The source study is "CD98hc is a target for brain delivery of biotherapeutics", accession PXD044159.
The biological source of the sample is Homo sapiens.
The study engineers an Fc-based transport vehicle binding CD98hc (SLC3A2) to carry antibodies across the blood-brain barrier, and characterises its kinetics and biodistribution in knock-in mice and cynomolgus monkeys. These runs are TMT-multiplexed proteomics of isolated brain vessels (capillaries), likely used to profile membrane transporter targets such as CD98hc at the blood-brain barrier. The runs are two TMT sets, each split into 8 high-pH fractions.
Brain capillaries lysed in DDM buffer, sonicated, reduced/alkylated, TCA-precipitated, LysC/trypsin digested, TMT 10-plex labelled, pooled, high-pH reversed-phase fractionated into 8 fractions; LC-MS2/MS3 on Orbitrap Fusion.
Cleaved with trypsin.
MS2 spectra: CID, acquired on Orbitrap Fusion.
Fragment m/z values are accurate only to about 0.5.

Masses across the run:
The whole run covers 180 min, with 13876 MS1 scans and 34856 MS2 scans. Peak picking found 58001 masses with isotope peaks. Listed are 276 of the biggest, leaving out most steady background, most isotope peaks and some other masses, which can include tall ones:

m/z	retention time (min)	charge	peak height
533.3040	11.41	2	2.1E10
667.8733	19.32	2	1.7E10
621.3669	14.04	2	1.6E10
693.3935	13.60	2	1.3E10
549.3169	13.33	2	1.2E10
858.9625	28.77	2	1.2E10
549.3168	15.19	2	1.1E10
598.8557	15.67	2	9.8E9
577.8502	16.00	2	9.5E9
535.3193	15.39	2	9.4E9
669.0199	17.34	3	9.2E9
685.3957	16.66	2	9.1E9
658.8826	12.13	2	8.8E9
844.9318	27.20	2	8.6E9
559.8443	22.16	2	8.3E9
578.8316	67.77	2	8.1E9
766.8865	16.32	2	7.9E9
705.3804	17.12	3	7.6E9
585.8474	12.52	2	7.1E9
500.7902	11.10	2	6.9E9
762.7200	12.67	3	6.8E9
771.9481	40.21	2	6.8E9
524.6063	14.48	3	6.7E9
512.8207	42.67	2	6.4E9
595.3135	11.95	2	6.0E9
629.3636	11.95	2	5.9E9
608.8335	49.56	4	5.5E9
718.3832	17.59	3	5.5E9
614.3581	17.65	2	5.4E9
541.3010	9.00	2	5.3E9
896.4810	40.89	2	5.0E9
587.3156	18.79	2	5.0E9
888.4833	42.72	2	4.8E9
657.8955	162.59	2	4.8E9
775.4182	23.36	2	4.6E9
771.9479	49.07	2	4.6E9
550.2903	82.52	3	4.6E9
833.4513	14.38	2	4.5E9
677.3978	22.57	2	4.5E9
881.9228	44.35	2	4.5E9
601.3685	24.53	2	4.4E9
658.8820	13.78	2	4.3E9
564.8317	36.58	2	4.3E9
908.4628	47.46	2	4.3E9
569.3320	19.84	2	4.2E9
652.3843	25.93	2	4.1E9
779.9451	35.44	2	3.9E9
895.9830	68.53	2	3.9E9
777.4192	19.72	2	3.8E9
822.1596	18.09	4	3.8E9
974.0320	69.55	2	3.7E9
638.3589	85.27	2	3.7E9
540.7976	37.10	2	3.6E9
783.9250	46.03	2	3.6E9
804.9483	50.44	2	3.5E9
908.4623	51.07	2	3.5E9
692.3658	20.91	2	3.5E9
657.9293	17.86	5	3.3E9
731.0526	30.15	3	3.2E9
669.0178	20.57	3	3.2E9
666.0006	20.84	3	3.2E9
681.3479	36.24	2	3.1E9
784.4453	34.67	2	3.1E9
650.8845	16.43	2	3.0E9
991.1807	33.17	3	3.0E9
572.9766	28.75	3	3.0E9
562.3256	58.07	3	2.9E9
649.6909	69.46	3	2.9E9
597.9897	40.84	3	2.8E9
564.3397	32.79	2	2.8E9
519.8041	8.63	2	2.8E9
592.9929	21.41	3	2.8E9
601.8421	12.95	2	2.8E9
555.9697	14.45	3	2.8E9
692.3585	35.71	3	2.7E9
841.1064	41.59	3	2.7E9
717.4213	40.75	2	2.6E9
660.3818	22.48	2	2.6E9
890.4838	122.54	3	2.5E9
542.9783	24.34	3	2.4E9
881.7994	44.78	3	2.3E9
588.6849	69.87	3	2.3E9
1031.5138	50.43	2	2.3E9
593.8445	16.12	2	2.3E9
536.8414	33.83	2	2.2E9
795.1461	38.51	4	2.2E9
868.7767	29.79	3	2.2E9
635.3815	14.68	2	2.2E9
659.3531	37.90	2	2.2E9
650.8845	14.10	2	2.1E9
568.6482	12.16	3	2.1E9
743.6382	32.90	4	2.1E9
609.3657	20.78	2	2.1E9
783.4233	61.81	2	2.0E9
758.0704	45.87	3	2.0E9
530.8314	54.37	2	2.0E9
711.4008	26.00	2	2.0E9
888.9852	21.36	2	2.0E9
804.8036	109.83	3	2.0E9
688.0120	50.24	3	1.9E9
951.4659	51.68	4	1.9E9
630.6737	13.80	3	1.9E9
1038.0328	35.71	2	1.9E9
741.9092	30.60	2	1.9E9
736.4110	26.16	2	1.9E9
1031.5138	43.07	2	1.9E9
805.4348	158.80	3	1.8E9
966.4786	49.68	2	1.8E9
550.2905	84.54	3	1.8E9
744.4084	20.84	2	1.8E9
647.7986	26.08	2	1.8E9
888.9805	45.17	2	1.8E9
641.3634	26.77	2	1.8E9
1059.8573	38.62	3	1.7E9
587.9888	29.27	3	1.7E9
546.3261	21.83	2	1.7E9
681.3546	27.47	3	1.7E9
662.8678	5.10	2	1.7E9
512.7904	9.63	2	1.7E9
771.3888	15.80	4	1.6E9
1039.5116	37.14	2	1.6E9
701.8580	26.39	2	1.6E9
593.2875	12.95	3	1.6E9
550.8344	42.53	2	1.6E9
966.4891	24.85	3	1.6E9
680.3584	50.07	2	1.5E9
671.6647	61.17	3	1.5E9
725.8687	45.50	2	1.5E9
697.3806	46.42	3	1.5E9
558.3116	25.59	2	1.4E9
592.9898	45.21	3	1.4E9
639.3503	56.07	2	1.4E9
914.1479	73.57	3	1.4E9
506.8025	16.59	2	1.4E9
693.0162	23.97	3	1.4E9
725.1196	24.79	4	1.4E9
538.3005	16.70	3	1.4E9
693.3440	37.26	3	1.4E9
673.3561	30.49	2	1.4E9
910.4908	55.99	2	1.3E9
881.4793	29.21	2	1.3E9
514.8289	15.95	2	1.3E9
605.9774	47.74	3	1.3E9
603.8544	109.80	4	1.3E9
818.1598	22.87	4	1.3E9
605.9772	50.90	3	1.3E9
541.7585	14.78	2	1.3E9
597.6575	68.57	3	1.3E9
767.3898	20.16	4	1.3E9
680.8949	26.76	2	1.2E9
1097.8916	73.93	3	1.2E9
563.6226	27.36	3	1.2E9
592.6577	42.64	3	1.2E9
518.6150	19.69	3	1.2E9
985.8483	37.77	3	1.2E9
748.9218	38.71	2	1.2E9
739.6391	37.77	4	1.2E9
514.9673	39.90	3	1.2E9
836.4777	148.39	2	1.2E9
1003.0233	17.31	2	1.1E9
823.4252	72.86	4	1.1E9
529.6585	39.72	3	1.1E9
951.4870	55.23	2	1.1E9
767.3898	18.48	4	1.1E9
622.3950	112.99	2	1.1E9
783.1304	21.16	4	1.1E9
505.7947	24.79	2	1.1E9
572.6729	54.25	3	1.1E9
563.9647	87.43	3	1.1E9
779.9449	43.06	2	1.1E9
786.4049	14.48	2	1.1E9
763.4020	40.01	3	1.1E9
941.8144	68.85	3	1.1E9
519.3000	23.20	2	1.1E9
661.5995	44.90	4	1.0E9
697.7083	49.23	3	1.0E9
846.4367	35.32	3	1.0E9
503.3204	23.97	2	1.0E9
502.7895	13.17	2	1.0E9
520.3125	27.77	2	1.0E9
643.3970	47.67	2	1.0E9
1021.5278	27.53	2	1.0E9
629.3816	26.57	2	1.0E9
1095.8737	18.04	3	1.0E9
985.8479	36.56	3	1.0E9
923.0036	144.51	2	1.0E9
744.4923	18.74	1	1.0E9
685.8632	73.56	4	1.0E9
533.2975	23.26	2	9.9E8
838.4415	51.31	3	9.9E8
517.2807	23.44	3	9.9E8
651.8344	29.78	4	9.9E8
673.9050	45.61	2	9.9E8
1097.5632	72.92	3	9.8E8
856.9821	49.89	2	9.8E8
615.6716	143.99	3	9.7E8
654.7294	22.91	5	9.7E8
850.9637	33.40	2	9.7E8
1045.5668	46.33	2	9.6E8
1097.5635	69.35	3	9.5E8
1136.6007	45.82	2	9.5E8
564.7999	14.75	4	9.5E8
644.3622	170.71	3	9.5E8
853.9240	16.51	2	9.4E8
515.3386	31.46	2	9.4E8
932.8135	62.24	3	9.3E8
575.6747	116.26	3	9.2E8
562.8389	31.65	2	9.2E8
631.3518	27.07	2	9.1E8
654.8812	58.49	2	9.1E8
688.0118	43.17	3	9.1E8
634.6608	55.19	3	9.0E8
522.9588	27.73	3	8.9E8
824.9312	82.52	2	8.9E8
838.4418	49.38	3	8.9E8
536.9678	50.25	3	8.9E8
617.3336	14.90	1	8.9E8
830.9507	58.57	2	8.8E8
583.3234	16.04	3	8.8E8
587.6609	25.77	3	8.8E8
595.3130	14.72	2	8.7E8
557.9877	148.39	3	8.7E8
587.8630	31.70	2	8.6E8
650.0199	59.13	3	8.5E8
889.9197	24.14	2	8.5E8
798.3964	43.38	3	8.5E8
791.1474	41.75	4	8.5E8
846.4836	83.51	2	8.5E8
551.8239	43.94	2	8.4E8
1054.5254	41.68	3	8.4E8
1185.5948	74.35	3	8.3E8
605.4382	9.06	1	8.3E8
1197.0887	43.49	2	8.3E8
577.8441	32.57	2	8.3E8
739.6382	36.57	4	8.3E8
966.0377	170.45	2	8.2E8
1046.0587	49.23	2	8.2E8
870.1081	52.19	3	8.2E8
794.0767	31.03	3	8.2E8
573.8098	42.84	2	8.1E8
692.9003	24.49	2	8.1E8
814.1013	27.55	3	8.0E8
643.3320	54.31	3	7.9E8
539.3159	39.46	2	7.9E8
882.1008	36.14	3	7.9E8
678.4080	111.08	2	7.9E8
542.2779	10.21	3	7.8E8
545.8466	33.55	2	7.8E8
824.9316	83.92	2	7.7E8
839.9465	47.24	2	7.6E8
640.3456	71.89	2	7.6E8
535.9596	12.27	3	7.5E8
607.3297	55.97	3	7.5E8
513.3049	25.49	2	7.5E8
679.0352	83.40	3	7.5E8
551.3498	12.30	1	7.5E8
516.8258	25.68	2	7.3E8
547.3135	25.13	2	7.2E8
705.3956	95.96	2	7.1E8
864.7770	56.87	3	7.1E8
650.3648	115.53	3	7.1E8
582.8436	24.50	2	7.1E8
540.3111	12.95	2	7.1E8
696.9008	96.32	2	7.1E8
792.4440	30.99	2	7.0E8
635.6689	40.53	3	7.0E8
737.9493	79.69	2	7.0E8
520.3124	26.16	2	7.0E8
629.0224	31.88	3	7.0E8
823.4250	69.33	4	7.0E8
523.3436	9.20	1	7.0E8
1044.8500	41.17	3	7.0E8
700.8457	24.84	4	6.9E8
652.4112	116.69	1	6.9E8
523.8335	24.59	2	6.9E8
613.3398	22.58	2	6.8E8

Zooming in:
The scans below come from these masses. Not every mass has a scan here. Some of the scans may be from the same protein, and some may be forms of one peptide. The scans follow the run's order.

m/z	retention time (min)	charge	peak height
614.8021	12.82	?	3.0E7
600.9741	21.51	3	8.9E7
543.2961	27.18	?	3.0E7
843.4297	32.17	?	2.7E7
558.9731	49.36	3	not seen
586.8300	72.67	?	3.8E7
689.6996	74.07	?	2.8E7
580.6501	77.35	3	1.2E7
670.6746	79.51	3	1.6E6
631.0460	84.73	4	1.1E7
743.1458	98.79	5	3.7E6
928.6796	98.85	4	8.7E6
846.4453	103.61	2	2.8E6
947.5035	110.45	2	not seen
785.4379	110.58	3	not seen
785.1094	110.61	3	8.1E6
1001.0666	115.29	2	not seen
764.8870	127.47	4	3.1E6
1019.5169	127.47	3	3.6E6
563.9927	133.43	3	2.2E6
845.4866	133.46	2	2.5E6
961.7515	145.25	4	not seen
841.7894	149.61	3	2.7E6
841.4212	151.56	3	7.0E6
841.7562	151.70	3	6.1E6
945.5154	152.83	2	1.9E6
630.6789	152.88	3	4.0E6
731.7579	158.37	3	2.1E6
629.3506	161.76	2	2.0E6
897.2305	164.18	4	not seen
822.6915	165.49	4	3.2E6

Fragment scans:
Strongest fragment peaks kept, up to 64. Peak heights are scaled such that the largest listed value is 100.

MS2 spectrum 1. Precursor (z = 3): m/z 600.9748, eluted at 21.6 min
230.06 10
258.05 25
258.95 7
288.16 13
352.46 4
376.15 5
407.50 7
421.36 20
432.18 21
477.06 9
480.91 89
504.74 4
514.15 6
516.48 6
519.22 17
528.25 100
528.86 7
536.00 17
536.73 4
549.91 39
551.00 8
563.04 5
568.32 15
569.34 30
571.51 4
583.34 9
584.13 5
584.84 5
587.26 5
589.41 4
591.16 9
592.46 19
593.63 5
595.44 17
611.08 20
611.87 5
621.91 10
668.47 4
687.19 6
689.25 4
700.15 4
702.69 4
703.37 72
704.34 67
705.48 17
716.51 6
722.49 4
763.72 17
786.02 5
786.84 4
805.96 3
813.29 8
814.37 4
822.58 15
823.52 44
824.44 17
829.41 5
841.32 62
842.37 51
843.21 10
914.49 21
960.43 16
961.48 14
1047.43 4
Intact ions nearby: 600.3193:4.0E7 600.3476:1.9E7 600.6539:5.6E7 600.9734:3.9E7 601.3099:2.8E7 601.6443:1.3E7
Annotated peaks: 376.15 (y1) | 703.37 (y4) | 432.18 (y5++) | 960.43 (y6) | 480.91 (y6++) | 591.16 (b3) | 841.32 (b5) | 421.36 (b5++) | 549.91 (b7++) | 687.19 (b4-NH3) | 477.06 (b2 or y2)
Suggested sequence: (tmt)-SC(cam)NLHPC(cam)PETK(tmt) (confident, 99%)

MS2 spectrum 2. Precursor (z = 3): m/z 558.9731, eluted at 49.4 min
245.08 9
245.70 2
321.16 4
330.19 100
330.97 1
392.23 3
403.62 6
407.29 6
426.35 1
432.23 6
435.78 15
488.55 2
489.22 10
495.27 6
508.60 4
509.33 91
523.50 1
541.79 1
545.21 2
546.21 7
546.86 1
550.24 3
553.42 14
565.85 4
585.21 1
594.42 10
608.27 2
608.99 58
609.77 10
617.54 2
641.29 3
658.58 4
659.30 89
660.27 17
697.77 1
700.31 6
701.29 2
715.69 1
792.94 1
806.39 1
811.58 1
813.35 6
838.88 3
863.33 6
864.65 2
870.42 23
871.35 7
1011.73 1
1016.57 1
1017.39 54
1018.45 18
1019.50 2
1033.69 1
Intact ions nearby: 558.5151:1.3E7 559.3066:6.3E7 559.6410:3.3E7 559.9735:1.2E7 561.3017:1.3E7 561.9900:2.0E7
Annotated peaks: -
Suggested sequence: no peptide assigned

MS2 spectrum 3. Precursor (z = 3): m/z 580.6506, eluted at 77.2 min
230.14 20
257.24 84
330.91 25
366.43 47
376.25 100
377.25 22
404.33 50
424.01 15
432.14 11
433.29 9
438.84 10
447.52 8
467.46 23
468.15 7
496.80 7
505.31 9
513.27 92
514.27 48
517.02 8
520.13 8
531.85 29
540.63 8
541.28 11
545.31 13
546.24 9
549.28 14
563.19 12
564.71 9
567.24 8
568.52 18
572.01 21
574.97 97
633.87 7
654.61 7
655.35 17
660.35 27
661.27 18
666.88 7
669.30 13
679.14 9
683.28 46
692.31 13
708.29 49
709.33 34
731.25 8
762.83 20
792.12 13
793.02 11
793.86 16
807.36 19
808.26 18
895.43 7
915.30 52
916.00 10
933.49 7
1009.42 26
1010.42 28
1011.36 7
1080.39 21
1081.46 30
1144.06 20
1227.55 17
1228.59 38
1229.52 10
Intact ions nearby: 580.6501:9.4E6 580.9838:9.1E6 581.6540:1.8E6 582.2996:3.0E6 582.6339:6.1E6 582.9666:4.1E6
Annotated peaks: 376.25 (y1) | 513.27 (y2) | 257.24 (y2++) | 660.35 (y3) | 330.91 (y3++) | 731.25 (y4) | 366.43 (y4++) | 424.01 (y5++) | 933.49 (y6) | 467.46 (y6++) | 517.02 (y7++) | 655.35 (y9++) | 432.14 (b2) | 545.31 (b3) | 708.29 (b4) | 807.36 (b5) | 404.33 (b5++) | 1009.42 (b7) | 505.31 (b7++) | 1080.39 (b8) | 540.63 (b8++) | 1227.55 (b9) | 683.28 (b10++) | 438.84 (b6-H2O++) | 531.85 (b8-H2O++) | 574.97 (precursor-H2O+++) | 377.25 (y1 isotope)
Suggested sequence: (tmt)-SDLYVSDAFHK(tmt) (confident, 99%)

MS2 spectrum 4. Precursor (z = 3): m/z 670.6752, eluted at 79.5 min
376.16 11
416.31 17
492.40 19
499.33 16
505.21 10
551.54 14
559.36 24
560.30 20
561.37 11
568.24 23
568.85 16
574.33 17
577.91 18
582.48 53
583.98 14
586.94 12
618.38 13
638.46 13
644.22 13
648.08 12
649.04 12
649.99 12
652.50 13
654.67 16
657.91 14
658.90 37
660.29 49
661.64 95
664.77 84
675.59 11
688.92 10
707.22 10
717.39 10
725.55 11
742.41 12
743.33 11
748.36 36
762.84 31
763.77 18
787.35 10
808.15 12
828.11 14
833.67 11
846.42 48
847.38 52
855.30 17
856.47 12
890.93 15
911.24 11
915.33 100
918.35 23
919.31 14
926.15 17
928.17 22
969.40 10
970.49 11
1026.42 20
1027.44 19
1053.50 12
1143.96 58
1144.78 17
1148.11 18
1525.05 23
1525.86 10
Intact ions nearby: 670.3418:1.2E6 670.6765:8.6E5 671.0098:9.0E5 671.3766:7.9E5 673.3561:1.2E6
Annotated peaks: 559.36 (y5) | 660.29 (y6) | 846.42 (y7) | 492.40 (y8++) | 577.91 (y10++) | 416.31 (b2) | 742.41 (b4) | 855.30 (b5) | 969.40 (b6) | 1026.42 (b7) | 582.48 (b8++) | 675.59 (b9++) | 847.38 (b12++) | 918.35 (b14++) | 856.47 (b5 isotope)
Suggested sequence: (tmt)-GEYYLNGHWTIEAAR as its M+1 isotope (fairly confident, 90%); else (tmt)-GEYYLN(deam)GHWTIEAAR (doubtful, 10%)
Either deamidation, or the instrument picked a heavier isotope.

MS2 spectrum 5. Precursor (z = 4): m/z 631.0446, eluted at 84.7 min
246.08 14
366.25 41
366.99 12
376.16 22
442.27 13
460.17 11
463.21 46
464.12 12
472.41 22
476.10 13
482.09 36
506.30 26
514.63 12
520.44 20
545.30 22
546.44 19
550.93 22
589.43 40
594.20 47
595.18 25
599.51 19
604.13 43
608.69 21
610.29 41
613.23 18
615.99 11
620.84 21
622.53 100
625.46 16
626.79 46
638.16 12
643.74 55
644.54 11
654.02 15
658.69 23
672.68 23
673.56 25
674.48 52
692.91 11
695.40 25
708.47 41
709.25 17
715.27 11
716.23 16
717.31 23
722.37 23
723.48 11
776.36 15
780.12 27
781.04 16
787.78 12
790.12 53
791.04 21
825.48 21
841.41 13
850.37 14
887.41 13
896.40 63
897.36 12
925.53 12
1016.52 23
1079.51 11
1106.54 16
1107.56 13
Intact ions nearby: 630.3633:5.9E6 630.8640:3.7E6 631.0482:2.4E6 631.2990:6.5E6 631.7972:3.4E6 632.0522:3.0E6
Annotated peaks: 463.21 (y3) | 594.20 (y4) | 366.25 (y5++) | 472.41 (y7++) | 1106.54 (y8) | 654.02 (y10++) | 722.37 (y11++) | 482.09 (y11+++) | 780.12 (y12++) | 520.44 (y12+++) | 442.27 (b2) | 850.37 (b5) | 708.47 (b10++) | 790.12 (b11++) | 896.40 (b13++) | 643.74 (b14+++) | 589.43 (b3 or y9++) | 626.79 (precursor-H2O++++) | 464.12 (y3 isotope) | 1107.56 (y8 isotope)
Suggested sequence: (tmt)-LVFC(cam)TIDHEAYPDHMC(cam)QR (confident, 99%)

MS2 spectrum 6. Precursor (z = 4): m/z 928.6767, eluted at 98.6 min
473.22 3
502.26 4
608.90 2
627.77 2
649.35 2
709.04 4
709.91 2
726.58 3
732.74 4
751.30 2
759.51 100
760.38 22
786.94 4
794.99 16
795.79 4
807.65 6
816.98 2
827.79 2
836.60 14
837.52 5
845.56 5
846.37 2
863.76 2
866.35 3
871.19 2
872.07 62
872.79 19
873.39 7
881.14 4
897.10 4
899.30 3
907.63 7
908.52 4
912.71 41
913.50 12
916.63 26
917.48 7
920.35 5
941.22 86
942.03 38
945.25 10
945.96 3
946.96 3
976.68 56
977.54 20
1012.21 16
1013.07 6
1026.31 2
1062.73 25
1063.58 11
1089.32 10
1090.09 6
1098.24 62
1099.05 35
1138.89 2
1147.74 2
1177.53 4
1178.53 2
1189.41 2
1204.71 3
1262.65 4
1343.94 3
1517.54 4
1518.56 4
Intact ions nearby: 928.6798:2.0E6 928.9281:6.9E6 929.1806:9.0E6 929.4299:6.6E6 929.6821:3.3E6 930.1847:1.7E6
Annotated peaks: 912.71 (y17++) | 941.22 (y18++) | 976.68 (y19++) | 1012.21 (y20++) | 1062.73 (y21++) | 1098.24 (y22++) | 1147.74 (y23++) | 1204.71 (y24++) | 502.26 (b3) | 649.35 (b4) | 866.35 (b6) | 1026.31 (b7) | 1189.41 (b8) | 1517.54 (b11) | 794.99 (b12++) | 916.63 (b15++) | 945.25 (b16++) | 1089.32 (y22-H2O++) | 759.51 (b11++ or y23-H2O+++) | 1518.56 (b11 isotope)
Suggested sequence: (tmt)-GSQFGC(cam)C(cam)YDNVATAAGPLGEGC(cam)VGQPSHAYPVR (fairly confident, 90%)

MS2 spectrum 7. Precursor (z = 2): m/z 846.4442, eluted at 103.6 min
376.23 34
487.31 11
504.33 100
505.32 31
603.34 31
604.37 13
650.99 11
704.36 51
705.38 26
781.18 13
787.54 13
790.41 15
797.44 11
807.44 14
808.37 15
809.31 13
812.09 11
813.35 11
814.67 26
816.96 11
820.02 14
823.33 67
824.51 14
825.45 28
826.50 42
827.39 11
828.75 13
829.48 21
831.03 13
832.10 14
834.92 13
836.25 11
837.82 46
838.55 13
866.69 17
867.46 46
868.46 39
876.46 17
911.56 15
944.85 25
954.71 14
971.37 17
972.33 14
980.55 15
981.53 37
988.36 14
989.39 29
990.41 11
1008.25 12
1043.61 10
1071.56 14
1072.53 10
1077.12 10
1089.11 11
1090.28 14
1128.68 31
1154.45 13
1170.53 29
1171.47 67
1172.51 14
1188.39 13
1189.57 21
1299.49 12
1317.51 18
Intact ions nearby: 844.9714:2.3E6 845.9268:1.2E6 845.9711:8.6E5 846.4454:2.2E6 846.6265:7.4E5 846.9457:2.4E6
Annotated peaks: 376.23 (y1) | 504.33 (y2) | 603.34 (y3) | 704.36 (y4) | 867.46 (y5) | 980.55 (y6) | 825.45 (b7) | 988.36 (b8) | 1188.39 (b10) | 487.31 (y2-NH3) | 808.37 (b7-NH3) | 971.37 (b8-NH3) | 1170.53 (b10-H2O) | 1171.47 (b10-NH3) | 1299.49 (b11-NH3) | 837.82 (precursor-H2O++) | 505.32 (y2 isotope) | 604.37 (y3 isotope) | 705.38 (y4 isotope) | 1172.51 (b10-NH3 isotope)
Suggested sequence: NGTYEFLYTVQK(tmt) (confident, 99%)

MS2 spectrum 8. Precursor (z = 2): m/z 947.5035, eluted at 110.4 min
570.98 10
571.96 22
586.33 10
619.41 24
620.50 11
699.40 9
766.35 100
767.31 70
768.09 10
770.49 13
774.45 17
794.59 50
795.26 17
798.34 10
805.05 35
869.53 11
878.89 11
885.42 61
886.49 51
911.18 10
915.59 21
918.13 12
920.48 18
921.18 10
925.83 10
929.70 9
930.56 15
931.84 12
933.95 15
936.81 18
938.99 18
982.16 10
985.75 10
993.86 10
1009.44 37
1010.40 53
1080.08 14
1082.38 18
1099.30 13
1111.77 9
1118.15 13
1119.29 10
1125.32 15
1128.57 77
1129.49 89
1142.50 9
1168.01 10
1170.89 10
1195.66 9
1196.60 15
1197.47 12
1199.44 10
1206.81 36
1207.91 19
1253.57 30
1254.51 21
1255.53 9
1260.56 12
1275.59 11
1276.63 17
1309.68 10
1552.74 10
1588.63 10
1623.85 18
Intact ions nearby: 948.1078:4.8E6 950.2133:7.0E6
Annotated peaks: 619.41 (y5) | 766.35 (y6) | 1009.44 (y8) | 1195.66 (y10) | 586.33 (b3) | 699.40 (b4) | 770.49 (b5) | 885.42 (b6) | 1128.57 (b8) | 1275.59 (b9) | 620.50 (y5 isotope)
Suggested sequence: (tmt)-LNELADQDFPLHPR (fairly confident, 90%)

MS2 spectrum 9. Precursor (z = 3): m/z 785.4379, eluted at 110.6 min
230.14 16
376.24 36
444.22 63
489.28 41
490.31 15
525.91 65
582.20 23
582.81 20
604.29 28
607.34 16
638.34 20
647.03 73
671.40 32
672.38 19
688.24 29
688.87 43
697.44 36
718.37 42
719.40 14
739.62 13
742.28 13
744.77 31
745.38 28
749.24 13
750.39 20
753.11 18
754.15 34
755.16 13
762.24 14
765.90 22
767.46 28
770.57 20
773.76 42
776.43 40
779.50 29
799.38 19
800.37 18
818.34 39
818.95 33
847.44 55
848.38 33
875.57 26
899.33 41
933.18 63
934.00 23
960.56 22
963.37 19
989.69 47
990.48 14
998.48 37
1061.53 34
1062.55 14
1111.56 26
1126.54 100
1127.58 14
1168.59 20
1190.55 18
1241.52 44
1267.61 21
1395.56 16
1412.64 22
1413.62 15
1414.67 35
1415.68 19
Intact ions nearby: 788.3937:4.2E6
Annotated peaks: 376.24 (y1) | 489.28 (y2) | 604.29 (y3) | 718.37 (y4) | 847.44 (y5) | 960.56 (y6) | 1061.53 (y7) | 1190.55 (y8) | 671.40 (b4) | 799.38 (b5) | 525.91 (b7++) | 582.20 (b8++) | 647.03 (b9++) | 697.44 (b10++) | 754.15 (b11++) | 818.34 (b12++) | 875.57 (b13++) | 933.18 (b14++) | 989.69 (b15++) | 638.34 (b9-NH3++ or b9-H2O++) | 745.38 (b11-NH3++ or b11-H2O++) | 490.31 (y2 isotope) | 672.38 (b4 isotope) | 719.40 (y4 isotope) | 848.38 (y5 isotope) | 1062.55 (y7 isotope)
Suggested sequence: (tmt)-SIIQQHNLETLENDIK(tmt) as its M+1 isotope (leaning, 75%); else (tmt)-SIIQQHN(deam)LETLENDIK(tmt) (doubtful, 5%)

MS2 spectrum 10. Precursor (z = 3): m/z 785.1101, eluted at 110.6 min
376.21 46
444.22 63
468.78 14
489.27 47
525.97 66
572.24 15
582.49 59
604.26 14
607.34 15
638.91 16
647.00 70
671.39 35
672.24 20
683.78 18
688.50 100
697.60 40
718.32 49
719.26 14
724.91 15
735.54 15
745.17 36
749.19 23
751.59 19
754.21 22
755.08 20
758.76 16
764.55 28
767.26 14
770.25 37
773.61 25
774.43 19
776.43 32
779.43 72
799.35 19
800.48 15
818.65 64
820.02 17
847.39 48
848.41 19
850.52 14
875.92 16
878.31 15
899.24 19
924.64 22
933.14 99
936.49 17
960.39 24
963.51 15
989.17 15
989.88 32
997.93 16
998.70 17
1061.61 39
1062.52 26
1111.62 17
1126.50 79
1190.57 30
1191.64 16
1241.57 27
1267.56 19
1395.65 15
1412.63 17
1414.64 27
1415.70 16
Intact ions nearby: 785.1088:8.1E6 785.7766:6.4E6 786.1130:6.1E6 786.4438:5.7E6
Annotated peaks: 376.21 (y1) | 489.27 (y2) | 604.26 (y3) | 718.32 (y4) | 847.39 (y5) | 960.39 (y6) | 1061.61 (y7) | 1190.57 (y8) | 671.39 (b4) | 799.35 (b5) | 936.49 (b6) | 468.78 (b6++) | 525.97 (b7++) | 582.49 (b8++) | 647.00 (b9++) | 697.60 (b10++) | 754.21 (b11++) | 818.65 (b12++) | 875.92 (b13++) | 933.14 (b14++) | 989.88 (b15++) | 688.50 (b10-H2O++) | 779.43 (precursor-H2O+++) | 719.26 (y4 isotope) | 848.41 (y5 isotope) | 1062.52 (y7 isotope) | 1191.64 (y8 isotope)
Suggested sequence: (tmt)-SIIQQHNLETLENDIK(tmt) (confident, 99%)

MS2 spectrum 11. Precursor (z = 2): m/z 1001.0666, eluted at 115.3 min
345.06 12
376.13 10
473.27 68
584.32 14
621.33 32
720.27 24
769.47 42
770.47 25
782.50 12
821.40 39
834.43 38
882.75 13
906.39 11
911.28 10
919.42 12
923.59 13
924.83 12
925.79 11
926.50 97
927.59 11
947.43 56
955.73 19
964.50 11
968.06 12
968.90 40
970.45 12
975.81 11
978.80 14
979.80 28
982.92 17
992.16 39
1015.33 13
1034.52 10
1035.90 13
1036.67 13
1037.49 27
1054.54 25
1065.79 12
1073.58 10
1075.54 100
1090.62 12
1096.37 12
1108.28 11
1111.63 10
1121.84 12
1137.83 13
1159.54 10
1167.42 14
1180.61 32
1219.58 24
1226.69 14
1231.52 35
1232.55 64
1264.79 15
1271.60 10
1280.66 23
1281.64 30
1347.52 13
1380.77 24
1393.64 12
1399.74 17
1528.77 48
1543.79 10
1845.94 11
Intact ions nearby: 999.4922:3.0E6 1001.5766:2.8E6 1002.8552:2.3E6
Annotated peaks: 376.13 (y1) | 473.27 (y2) | 926.50 (y6) | 1054.54 (y7) | 1281.64 (y9) | 1380.77 (y10) | 1543.79 (y11) | 345.06 (b1) | 621.33 (b3) | 720.27 (b4) | 834.43 (b5) | 947.43 (b6) | 1075.54 (b7) | 1271.60 (b9) | 1399.74 (b10) | 1528.77 (b11) | 1037.49 (y7-NH3) | 584.32 (y3-H2O or y8++) | 992.16 (precursor-H2O++) | 927.59 (y6 isotope)
Suggested sequence: (tmt)-DLYVNIQPVQEPK(tmt) (fairly confident, 90%)

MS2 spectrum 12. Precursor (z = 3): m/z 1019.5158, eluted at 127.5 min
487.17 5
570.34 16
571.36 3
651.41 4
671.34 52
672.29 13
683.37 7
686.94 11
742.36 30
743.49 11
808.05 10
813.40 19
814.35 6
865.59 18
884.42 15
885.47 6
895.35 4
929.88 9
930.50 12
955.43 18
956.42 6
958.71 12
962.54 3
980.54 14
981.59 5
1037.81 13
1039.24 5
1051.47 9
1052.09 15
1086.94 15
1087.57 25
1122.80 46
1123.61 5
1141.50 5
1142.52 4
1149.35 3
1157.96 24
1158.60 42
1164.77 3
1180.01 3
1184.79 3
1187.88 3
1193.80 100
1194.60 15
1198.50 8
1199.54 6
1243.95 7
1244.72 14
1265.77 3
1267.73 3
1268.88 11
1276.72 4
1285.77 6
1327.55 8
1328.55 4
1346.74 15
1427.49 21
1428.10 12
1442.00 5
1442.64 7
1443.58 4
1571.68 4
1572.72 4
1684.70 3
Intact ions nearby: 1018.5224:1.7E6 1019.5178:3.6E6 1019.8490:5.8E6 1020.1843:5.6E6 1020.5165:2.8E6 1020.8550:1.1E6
Annotated peaks: 487.17 (y5) | 671.34 (y7) | 742.36 (y8) | 813.40 (y9) | 884.42 (y10) | 955.43 (y11) | 1141.50 (y12) | 1198.50 (y13) | 1327.55 (y14) | 1442.64 (y15) | 1571.68 (y16) | 1684.70 (y17) | 1039.24 (y21++) | 1243.95 (y25++) | 570.34 (b4) | 683.37 (b5) | 980.54 (b8) | 1164.77 (b10) | 651.41 (b11++) | 686.94 (b12++) | 808.05 (b14++) | 865.59 (b15++) | 929.88 (b16++) | 958.71 (b17++) | 1051.47 (b18++) | 1122.80 (b20++) | 1157.96 (b21++) | 1193.80 (b22++) | 1285.77 (b24++) | 962.54 (b8-H2O) | 1276.72 (b24-H2O++) | 672.29 (y7 isotope) | 814.35 (y9 isotope) | 885.47 (y10 isotope) | 956.42 (y11 isotope) | 981.59 (b8 isotope) | 1142.52 (y12 isotope) | 1199.54 (y13 isotope) | 1328.55 (y14 isotope) | 1443.58 (y15 isotope) | 1572.72 (y16 isotope)
Suggested sequence: (tmt)-AGPDLPSLPSHALEDEGWAAAAPSPGSAR (confident, 99%)

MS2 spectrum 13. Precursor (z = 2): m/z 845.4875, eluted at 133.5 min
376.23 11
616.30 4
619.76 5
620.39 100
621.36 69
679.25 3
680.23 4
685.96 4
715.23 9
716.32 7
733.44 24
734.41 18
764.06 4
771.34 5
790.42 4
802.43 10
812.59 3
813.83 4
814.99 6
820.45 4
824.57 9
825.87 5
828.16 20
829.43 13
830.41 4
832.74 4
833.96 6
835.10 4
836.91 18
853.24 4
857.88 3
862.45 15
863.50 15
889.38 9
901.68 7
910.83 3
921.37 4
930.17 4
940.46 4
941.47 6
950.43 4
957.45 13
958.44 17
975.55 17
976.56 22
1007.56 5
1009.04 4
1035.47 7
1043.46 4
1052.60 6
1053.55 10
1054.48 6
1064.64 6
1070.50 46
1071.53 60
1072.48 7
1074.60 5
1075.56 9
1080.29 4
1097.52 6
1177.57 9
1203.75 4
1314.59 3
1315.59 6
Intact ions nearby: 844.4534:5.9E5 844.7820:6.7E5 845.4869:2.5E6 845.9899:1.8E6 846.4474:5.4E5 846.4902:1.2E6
Annotated peaks: 376.23 (y1) | 620.39 (y3) | 733.44 (y4) | 862.45 (y5) | 975.55 (y6) | 1074.60 (y7) | 616.30 (b6) | 715.23 (b7) | 957.45 (b9) | 1070.50 (b10) | 1314.59 (b12) | 958.44 (y6-NH3) | 940.46 (b9-NH3) | 1052.60 (b10-H2O) | 1053.55 (b10-NH3) | 1054.48 (b10-NH3 isotope)
Suggested sequence: VAESTQVLELPFK(tmt) (confident, 99%)

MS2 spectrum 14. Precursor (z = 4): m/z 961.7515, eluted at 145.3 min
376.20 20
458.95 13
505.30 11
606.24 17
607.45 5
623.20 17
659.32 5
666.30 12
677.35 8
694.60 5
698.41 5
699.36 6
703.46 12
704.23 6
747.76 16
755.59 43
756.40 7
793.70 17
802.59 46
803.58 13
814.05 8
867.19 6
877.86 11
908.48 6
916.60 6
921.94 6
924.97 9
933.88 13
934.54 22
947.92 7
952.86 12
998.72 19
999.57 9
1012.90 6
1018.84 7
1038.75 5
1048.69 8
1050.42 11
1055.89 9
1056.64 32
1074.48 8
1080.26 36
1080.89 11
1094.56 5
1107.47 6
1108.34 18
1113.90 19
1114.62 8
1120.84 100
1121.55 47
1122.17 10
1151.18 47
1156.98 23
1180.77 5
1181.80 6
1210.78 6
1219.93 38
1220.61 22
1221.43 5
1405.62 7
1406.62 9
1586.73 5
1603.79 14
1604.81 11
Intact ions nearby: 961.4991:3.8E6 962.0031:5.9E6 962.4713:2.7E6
Annotated peaks: 376.20 (y1) | 505.30 (y2) | 606.24 (y3) | 677.35 (y4) | 1048.69 (y7) | 1405.62 (y10) | 703.46 (y10++) | 1603.79 (y12) | 802.59 (y12++) | 916.60 (b4) | 458.95 (b4++) | 698.41 (b9++) | 755.59 (b10++) | 877.86 (b12++) | 933.88 (b13++) | 998.72 (b14++) | 1055.89 (b15++) | 1120.84 (b16++) | 1219.93 (b18++) | 659.32 (y4-H2O) | 1586.73 (y12-NH3) | 1406.62 (y23-H2O++) | 1210.78 (b18-H2O++) | 1604.81 (y12 isotope)
Suggested sequence: (tmt)-K(tmt)LESPPPSTNPFLEDEPTPEMEELATEK(tmt) as its M+1 isotope (leaning, 65%); else (tmt)-K(tmt)LESPPPSTN(deam)PFLEDEPTPEMEELATEK(tmt) (doubtful, 15%)
Either deamidation, or the instrument picked a heavier isotope.

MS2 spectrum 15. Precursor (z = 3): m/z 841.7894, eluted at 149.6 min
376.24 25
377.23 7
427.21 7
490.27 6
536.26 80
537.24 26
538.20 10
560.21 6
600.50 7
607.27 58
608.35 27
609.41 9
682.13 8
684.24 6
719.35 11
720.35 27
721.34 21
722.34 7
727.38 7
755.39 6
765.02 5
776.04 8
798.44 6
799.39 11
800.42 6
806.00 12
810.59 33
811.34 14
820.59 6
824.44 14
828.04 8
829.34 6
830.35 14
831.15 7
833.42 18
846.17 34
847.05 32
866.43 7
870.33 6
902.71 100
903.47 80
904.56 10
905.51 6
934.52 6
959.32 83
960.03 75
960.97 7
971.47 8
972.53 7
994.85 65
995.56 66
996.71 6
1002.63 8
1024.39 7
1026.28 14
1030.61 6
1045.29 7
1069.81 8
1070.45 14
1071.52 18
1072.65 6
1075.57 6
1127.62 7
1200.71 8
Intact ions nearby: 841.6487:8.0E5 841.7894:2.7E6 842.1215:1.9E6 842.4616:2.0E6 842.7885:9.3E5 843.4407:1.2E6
Annotated peaks: 376.24 (y1) | 536.26 (y2) | 607.27 (y3) | 720.35 (y4) | 833.42 (y5) | 727.38 (y10++) | 1026.28 (y16++) | 799.39 (b5) | 971.47 (b7) | 1070.45 (b8) | 600.50 (b9++) | 810.59 (b12++) | 846.17 (b13++) | 902.71 (b14++) | 959.32 (b15++) | 994.85 (b16++) | 377.23 (y1 isotope) | 537.24 (y2 isotope) | 608.35 (y3 isotope) | 800.42 (b5 isotope)
Suggested sequence: (tmt)-DQQVVTAVEYQEAILAC(cam)K(tmt) (confident, 99%)

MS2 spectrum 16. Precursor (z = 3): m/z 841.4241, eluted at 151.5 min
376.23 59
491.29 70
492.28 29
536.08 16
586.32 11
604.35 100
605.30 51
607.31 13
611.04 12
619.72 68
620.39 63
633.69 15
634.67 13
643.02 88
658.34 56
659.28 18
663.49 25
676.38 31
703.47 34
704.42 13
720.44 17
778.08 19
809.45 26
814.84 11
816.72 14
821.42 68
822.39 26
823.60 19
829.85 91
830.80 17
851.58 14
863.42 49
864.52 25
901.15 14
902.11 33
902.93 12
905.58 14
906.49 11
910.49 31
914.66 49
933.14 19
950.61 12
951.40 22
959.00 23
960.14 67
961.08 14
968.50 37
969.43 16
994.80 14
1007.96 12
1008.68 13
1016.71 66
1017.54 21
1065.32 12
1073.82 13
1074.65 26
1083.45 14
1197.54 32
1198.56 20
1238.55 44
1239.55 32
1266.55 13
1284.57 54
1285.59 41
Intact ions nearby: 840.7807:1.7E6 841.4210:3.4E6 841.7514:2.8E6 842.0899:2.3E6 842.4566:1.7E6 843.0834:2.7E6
Annotated peaks: 376.23 (y1) | 491.29 (y2) | 604.35 (y3) | 703.47 (y4) | 863.42 (y5) | 1238.55 (y8) | 619.72 (y8++) | 663.49 (y9++) | 720.44 (y10++) | 778.08 (y11++) | 851.58 (y12++) | 933.14 (y13++) | 658.34 (b4) | 821.42 (b5) | 968.50 (b6) | 1083.45 (b7) | 1197.54 (b8) | 1284.57 (b9) | 643.02 (b9++) | 910.49 (b13++) | 960.14 (b14++) | 1016.71 (b15++) | 1073.82 (b16++) | 586.32 (y3-H2O) | 1266.55 (b9-H2O) | 492.28 (y2 isotope) | 605.30 (y3 isotope) | 659.28 (b4 isotope) | 704.42 (y4 isotope) | 822.39 (b5 isotope) | 864.52 (y5 isotope) | 969.43 (b6 isotope) | 1198.56 (b8 isotope) | 1239.55 (y8 isotope) | 1285.59 (b9 isotope)
Suggested sequence: (tmt)-TDLVYFDNSPDYC(cam)VLDK(tmt) (confident, 99%)

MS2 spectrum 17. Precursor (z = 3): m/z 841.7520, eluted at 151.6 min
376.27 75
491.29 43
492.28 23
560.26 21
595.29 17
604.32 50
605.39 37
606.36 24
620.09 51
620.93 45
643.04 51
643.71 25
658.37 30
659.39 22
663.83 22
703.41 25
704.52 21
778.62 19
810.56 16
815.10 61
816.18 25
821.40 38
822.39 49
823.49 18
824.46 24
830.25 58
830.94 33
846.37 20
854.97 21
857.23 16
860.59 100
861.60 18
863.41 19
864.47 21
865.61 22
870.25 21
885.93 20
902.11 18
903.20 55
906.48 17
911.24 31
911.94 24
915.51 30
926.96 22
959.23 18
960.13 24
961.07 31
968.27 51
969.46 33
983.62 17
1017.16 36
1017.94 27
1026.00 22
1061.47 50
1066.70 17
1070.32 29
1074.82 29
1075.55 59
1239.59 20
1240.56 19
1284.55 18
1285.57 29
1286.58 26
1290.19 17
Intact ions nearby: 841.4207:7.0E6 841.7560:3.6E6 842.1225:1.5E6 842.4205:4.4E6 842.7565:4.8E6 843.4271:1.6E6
Annotated peaks: 376.27 (y1) | 491.29 (y2) | 604.32 (y3) | 703.41 (y4) | 863.41 (y5) | 620.09 (y8++) | 663.83 (y9++) | 778.62 (y11++) | 658.37 (b4) | 821.40 (b5) | 1285.57 (b9) | 643.04 (b9++) | 830.94 (b12++) | 911.24 (b13++) | 1017.16 (b15++) | 846.37 (y5-NH3) | 1286.58 (b9 isotope)
Suggested sequence: (tmt)-TDLVYFDN(deam)SPDYC(cam)VLDK(tmt) (doubtful, 35%)

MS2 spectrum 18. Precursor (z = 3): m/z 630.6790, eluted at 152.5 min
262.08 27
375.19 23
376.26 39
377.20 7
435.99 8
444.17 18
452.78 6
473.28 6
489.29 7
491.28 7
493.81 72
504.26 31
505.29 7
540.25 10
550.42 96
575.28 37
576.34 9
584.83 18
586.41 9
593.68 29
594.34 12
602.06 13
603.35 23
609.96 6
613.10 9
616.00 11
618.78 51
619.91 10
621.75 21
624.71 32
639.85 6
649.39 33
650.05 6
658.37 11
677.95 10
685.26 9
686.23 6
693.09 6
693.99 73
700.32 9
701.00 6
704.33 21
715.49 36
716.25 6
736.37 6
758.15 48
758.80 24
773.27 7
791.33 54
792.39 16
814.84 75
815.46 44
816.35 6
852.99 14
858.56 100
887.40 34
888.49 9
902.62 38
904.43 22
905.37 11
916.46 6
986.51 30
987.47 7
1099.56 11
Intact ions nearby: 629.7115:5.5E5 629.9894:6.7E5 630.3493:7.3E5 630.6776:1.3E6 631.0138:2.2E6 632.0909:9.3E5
Annotated peaks: 262.08 (y2) | 375.19 (y3) | 504.26 (y4) | 575.28 (y5) | 704.33 (y6) | 791.33 (y7) | 904.43 (y8) | 452.78 (y8++) | 603.35 (y11++) | 887.40 (b7) | 986.51 (b8) | 493.81 (b8++) | 1099.56 (b9) | 550.42 (b9++) | 593.68 (b10++) | 658.37 (b11++) | 693.99 (b12++) | 758.15 (b13++) | 814.84 (b14++) | 858.56 (b15++) | 773.27 (y7-H2O) | 584.83 (b10-H2O++) | 649.39 (b11-H2O++) | 624.71 (precursor-H2O+++) | 505.29 (y4 isotope) | 576.34 (y5 isotope) | 792.39 (y7 isotope) | 888.49 (b7 isotope) | 905.37 (y8 isotope) | 987.47 (b8 isotope)
Suggested sequence: (tmt)-IIGGDMAVLSEAELSR (confident, 99%)

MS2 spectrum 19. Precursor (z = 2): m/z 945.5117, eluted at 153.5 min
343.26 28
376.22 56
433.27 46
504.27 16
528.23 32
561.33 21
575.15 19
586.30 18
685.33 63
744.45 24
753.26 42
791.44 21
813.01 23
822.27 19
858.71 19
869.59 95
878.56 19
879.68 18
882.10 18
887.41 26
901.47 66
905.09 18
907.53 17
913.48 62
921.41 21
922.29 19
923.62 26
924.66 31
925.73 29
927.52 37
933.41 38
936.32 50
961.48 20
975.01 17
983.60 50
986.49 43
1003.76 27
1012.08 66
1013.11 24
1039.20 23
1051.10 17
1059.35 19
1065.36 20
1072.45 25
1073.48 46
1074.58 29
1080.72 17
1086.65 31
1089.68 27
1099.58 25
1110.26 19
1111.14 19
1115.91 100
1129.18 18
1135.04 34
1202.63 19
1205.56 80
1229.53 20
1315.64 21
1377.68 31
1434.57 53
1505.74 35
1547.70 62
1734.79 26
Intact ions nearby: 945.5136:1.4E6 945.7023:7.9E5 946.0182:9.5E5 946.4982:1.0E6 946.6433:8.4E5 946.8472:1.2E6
The same neutral mass as scan 18, in a different charge state. Recurring here: that scan's b7, b8, b9, y4, y5 and y7.
Annotated peaks: 504.27 (y4) | 575.15 (y5) | 791.44 (y7) | 1205.56 (y11) | 1377.68 (y13) | 1434.57 (y14) | 1547.70 (y15) | 343.26 (b1) | 685.33 (b5) | 887.41 (b7) | 986.49 (b8) | 1099.58 (b9) | 1315.64 (b11) | 936.32 (precursor-H2O++)
Suggested sequence: (tmt)-IIGGDMAVLSEAELSR (confident, 99%)

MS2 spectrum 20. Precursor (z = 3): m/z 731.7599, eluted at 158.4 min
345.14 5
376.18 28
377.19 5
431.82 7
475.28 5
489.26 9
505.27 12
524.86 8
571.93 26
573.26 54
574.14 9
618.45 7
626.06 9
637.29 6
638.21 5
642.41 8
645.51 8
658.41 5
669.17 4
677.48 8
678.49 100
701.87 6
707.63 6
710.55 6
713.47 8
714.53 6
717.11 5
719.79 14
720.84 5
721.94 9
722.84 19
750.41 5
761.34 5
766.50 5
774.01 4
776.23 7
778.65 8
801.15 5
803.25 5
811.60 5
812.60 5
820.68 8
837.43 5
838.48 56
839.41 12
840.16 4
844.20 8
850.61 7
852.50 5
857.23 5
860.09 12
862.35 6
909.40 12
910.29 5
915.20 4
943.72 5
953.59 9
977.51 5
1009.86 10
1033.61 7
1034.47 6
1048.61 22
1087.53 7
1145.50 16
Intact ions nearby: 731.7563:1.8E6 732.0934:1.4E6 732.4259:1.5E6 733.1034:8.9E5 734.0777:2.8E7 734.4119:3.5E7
Annotated peaks: 376.18 (y1) | 489.26 (y2) | 618.45 (y3) | 862.35 (y5) | 977.51 (y6) | 1145.50 (y8) | 678.49 (y10++) | 642.41 (b4) | 838.48 (b6) | 1048.61 (b8) | 909.40 (b15++) | 573.26 (y8++ or b9++) | 377.19 (y1 isotope) | 839.41 (b6 isotope)
Suggested sequence: (tmt)-VLAEPVPLPADPM(ox)ELK(tmt) (confident, 99%)

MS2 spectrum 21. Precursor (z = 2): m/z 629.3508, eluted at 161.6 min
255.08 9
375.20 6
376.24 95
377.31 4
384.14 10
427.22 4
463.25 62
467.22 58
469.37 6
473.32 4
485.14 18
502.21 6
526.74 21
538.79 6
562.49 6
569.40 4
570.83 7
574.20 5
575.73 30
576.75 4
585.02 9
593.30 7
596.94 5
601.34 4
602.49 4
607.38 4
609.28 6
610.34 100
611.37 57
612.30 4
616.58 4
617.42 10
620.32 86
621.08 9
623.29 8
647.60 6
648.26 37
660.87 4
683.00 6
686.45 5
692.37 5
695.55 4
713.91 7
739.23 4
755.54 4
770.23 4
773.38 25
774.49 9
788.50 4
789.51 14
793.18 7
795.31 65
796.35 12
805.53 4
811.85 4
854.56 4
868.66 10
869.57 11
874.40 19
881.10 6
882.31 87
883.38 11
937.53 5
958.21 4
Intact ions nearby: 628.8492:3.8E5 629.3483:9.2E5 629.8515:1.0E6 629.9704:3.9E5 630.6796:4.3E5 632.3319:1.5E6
Annotated peaks: -
Suggested sequence: not identified

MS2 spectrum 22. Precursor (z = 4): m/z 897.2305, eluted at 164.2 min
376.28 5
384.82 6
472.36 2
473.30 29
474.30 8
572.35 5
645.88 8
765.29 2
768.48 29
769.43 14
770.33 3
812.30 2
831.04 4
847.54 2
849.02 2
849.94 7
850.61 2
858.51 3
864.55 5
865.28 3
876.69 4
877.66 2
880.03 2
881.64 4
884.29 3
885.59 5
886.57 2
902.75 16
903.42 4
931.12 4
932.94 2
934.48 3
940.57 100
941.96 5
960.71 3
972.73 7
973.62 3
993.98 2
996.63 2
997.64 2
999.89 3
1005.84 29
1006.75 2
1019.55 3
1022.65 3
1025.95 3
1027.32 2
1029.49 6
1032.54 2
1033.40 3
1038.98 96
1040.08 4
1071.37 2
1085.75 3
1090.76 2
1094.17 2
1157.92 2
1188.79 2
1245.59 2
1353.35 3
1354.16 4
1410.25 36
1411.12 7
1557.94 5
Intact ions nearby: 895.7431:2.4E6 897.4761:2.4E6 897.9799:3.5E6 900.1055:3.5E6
Annotated peaks: 376.28 (y1) | 473.30 (y2) | 572.35 (y3) | 768.48 (y5) | 881.64 (y6) | 996.63 (y7) | 1188.79 (b21++) | 1353.35 (b24++) | 902.75 (b24+++) | 940.57 (b25+++) | 1005.84 (b27+++) | 1038.98 (b28+++) | 474.30 (y2 isotope) | 769.43 (y5 isotope)
Suggested sequence: (tmt)-RN(deam)GAAGPHSPDPLLDEQAFGDLTDLPVVPK(tmt) (tentative, 60%); else (tmt)-R(cit)NGAAGPHSPDPLLDEQAFGDLTDLPVVPK(tmt) (doubtful, 10%)
The fragments leave the site open.

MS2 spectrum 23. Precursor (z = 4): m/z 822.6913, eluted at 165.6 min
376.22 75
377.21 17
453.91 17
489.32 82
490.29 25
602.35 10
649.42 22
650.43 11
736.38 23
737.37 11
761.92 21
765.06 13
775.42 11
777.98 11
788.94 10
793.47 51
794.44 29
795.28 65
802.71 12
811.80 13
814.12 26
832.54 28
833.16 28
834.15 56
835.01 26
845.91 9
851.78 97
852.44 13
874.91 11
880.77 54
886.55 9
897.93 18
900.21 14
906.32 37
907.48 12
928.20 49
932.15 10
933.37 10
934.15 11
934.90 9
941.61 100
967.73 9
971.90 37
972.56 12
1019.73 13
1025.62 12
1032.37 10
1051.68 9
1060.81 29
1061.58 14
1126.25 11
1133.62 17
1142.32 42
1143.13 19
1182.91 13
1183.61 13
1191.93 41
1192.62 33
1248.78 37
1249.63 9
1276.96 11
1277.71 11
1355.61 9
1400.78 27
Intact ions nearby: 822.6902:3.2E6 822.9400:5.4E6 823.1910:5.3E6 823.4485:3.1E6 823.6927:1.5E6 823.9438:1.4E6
Annotated peaks: 376.22 (y1) | 489.32 (y2) | 649.42 (y3) | 736.38 (y4) | 793.47 (y5) | 906.32 (y6) | 453.91 (y6++) | 834.15 (b17++) | 932.15 (b19++) | 967.73 (b20++) | 1060.81 (b22++) | 1142.32 (b23++) | 1191.93 (b24++) | 1276.96 (b26++) | 775.42 (y5-H2O) | 1051.68 (b22-H2O++) | 1032.37 (b21++ or a11) | 377.21 (y1 isotope) | 490.29 (y2 isotope) | 650.43 (y3 isotope) | 737.37 (y4 isotope) | 794.44 (y5 isotope) | 907.48 (y6 isotope)
Suggested sequence: TLTGTVIDSGDGVTHVIPVAEGYVIGSC(cam)IK(tmt) (fairly confident, 90%)

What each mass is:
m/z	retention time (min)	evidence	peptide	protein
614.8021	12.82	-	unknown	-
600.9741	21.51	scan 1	(tmt)-SC(cam)NLHPC(cam)PETK(tmt)	PAPLN
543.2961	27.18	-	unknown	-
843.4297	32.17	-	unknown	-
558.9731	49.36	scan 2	unknown	-
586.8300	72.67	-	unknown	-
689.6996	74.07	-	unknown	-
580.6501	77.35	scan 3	(tmt)-SDLYVSDAFHK(tmt)	SERPINC1 of Bos taurus, a contaminant
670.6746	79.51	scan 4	(tmt)-GEYYLNGHWTIEAAR as its M+1 isotope	PAPLN
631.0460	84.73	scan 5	(tmt)-LVFC(cam)TIDHEAYPDHMC(cam)QR	PAPLN
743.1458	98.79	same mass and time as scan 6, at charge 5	(tmt)-GSQFGC(cam)C(cam)YDNVATAAGPLGEGC(cam)VGQPSHAYPVR	PAPLN
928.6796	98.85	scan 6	(tmt)-GSQFGC(cam)C(cam)YDNVATAAGPLGEGC(cam)VGQPSHAYPVR	PAPLN
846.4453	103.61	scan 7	NGTYEFLYTVQK(tmt)	TRIM2
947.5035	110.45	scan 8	(tmt)-LNELADQDFPLHPR	TRIM2
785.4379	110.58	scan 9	(tmt)-SIIQQHNLETLENDIK(tmt) as its M+1 isotope (uncertain)	PIK3C2A, if the peptide is right
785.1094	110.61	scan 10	(tmt)-SIIQQHNLETLENDIK(tmt)	PIK3C2A
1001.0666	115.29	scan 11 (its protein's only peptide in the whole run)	(tmt)-DLYVNIQPVQEPK(tmt)	RTCA (rests on one peptide)
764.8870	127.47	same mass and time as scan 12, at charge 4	(tmt)-AGPDLPSLPSHALEDEGWAAAAPSPGSAR	CDC42EP4
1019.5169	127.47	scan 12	(tmt)-AGPDLPSLPSHALEDEGWAAAAPSPGSAR	CDC42EP4
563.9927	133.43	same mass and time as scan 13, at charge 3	VAESTQVLELPFK(tmt)	SERPINC1 of Bos taurus, a contaminant
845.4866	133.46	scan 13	VAESTQVLELPFK(tmt)	SERPINC1 of Bos taurus, a contaminant
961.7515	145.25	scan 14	(tmt)-K(tmt)LESPPPSTNPFLEDEPTPEMEELATEK(tmt) as its M+1 isotope (uncertain)	VPS53
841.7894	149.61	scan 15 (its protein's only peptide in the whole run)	(tmt)-DQQVVTAVEYQEAILAC(cam)K(tmt)	JAM2 (rests on one peptide)
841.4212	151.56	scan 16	(tmt)-TDLVYFDNSPDYC(cam)VLDK(tmt)	WNT2B
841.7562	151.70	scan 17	(tmt)-TDLVYFDN(deam)SPDYC(cam)VLDK(tmt) (only a guess)	WNT2B, if the peptide is right
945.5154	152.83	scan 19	(tmt)-IIGGDMAVLSEAELSR	PAPLN
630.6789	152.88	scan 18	(tmt)-IIGGDMAVLSEAELSR	PAPLN
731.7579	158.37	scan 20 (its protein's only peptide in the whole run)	(tmt)-VLAEPVPLPADPM(ox)ELK(tmt)	SURF1 (rests on one peptide)
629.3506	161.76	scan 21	unknown	-
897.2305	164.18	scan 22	(tmt)-RN(deam)GAAGPHSPDPLLDEQAFGDLTDLPVVPK(tmt) (uncertain)	CDC42EP4, if the peptide is right
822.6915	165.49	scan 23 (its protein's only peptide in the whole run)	TLTGTVIDSGDGVTHVIPVAEGYVIGSC(cam)IK(tmt)	ACTR3 (rests on one peptide)

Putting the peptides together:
- Scans 1, 4, 5, 6, 18 and 19: 5 peptides of Papilin (PAPLN, O95428). These scans cover residues 230-244, 328-345, 354-364, 721-753 and 994-1009 of its 1278 residues.
- Scans 3 and 13: 2 peptides of Antithrombin-III (SERPINC1, P41361, Bos taurus), a common contaminant. These scans cover residues 296-308 and 393-403 of its 465 residues.
- Scans 7 and 8: 2 peptides of Tripartite motif-containing protein 2 (TRIM2, Q9C040). These scans cover residues 281-294 and 386-397 of its 744 residues.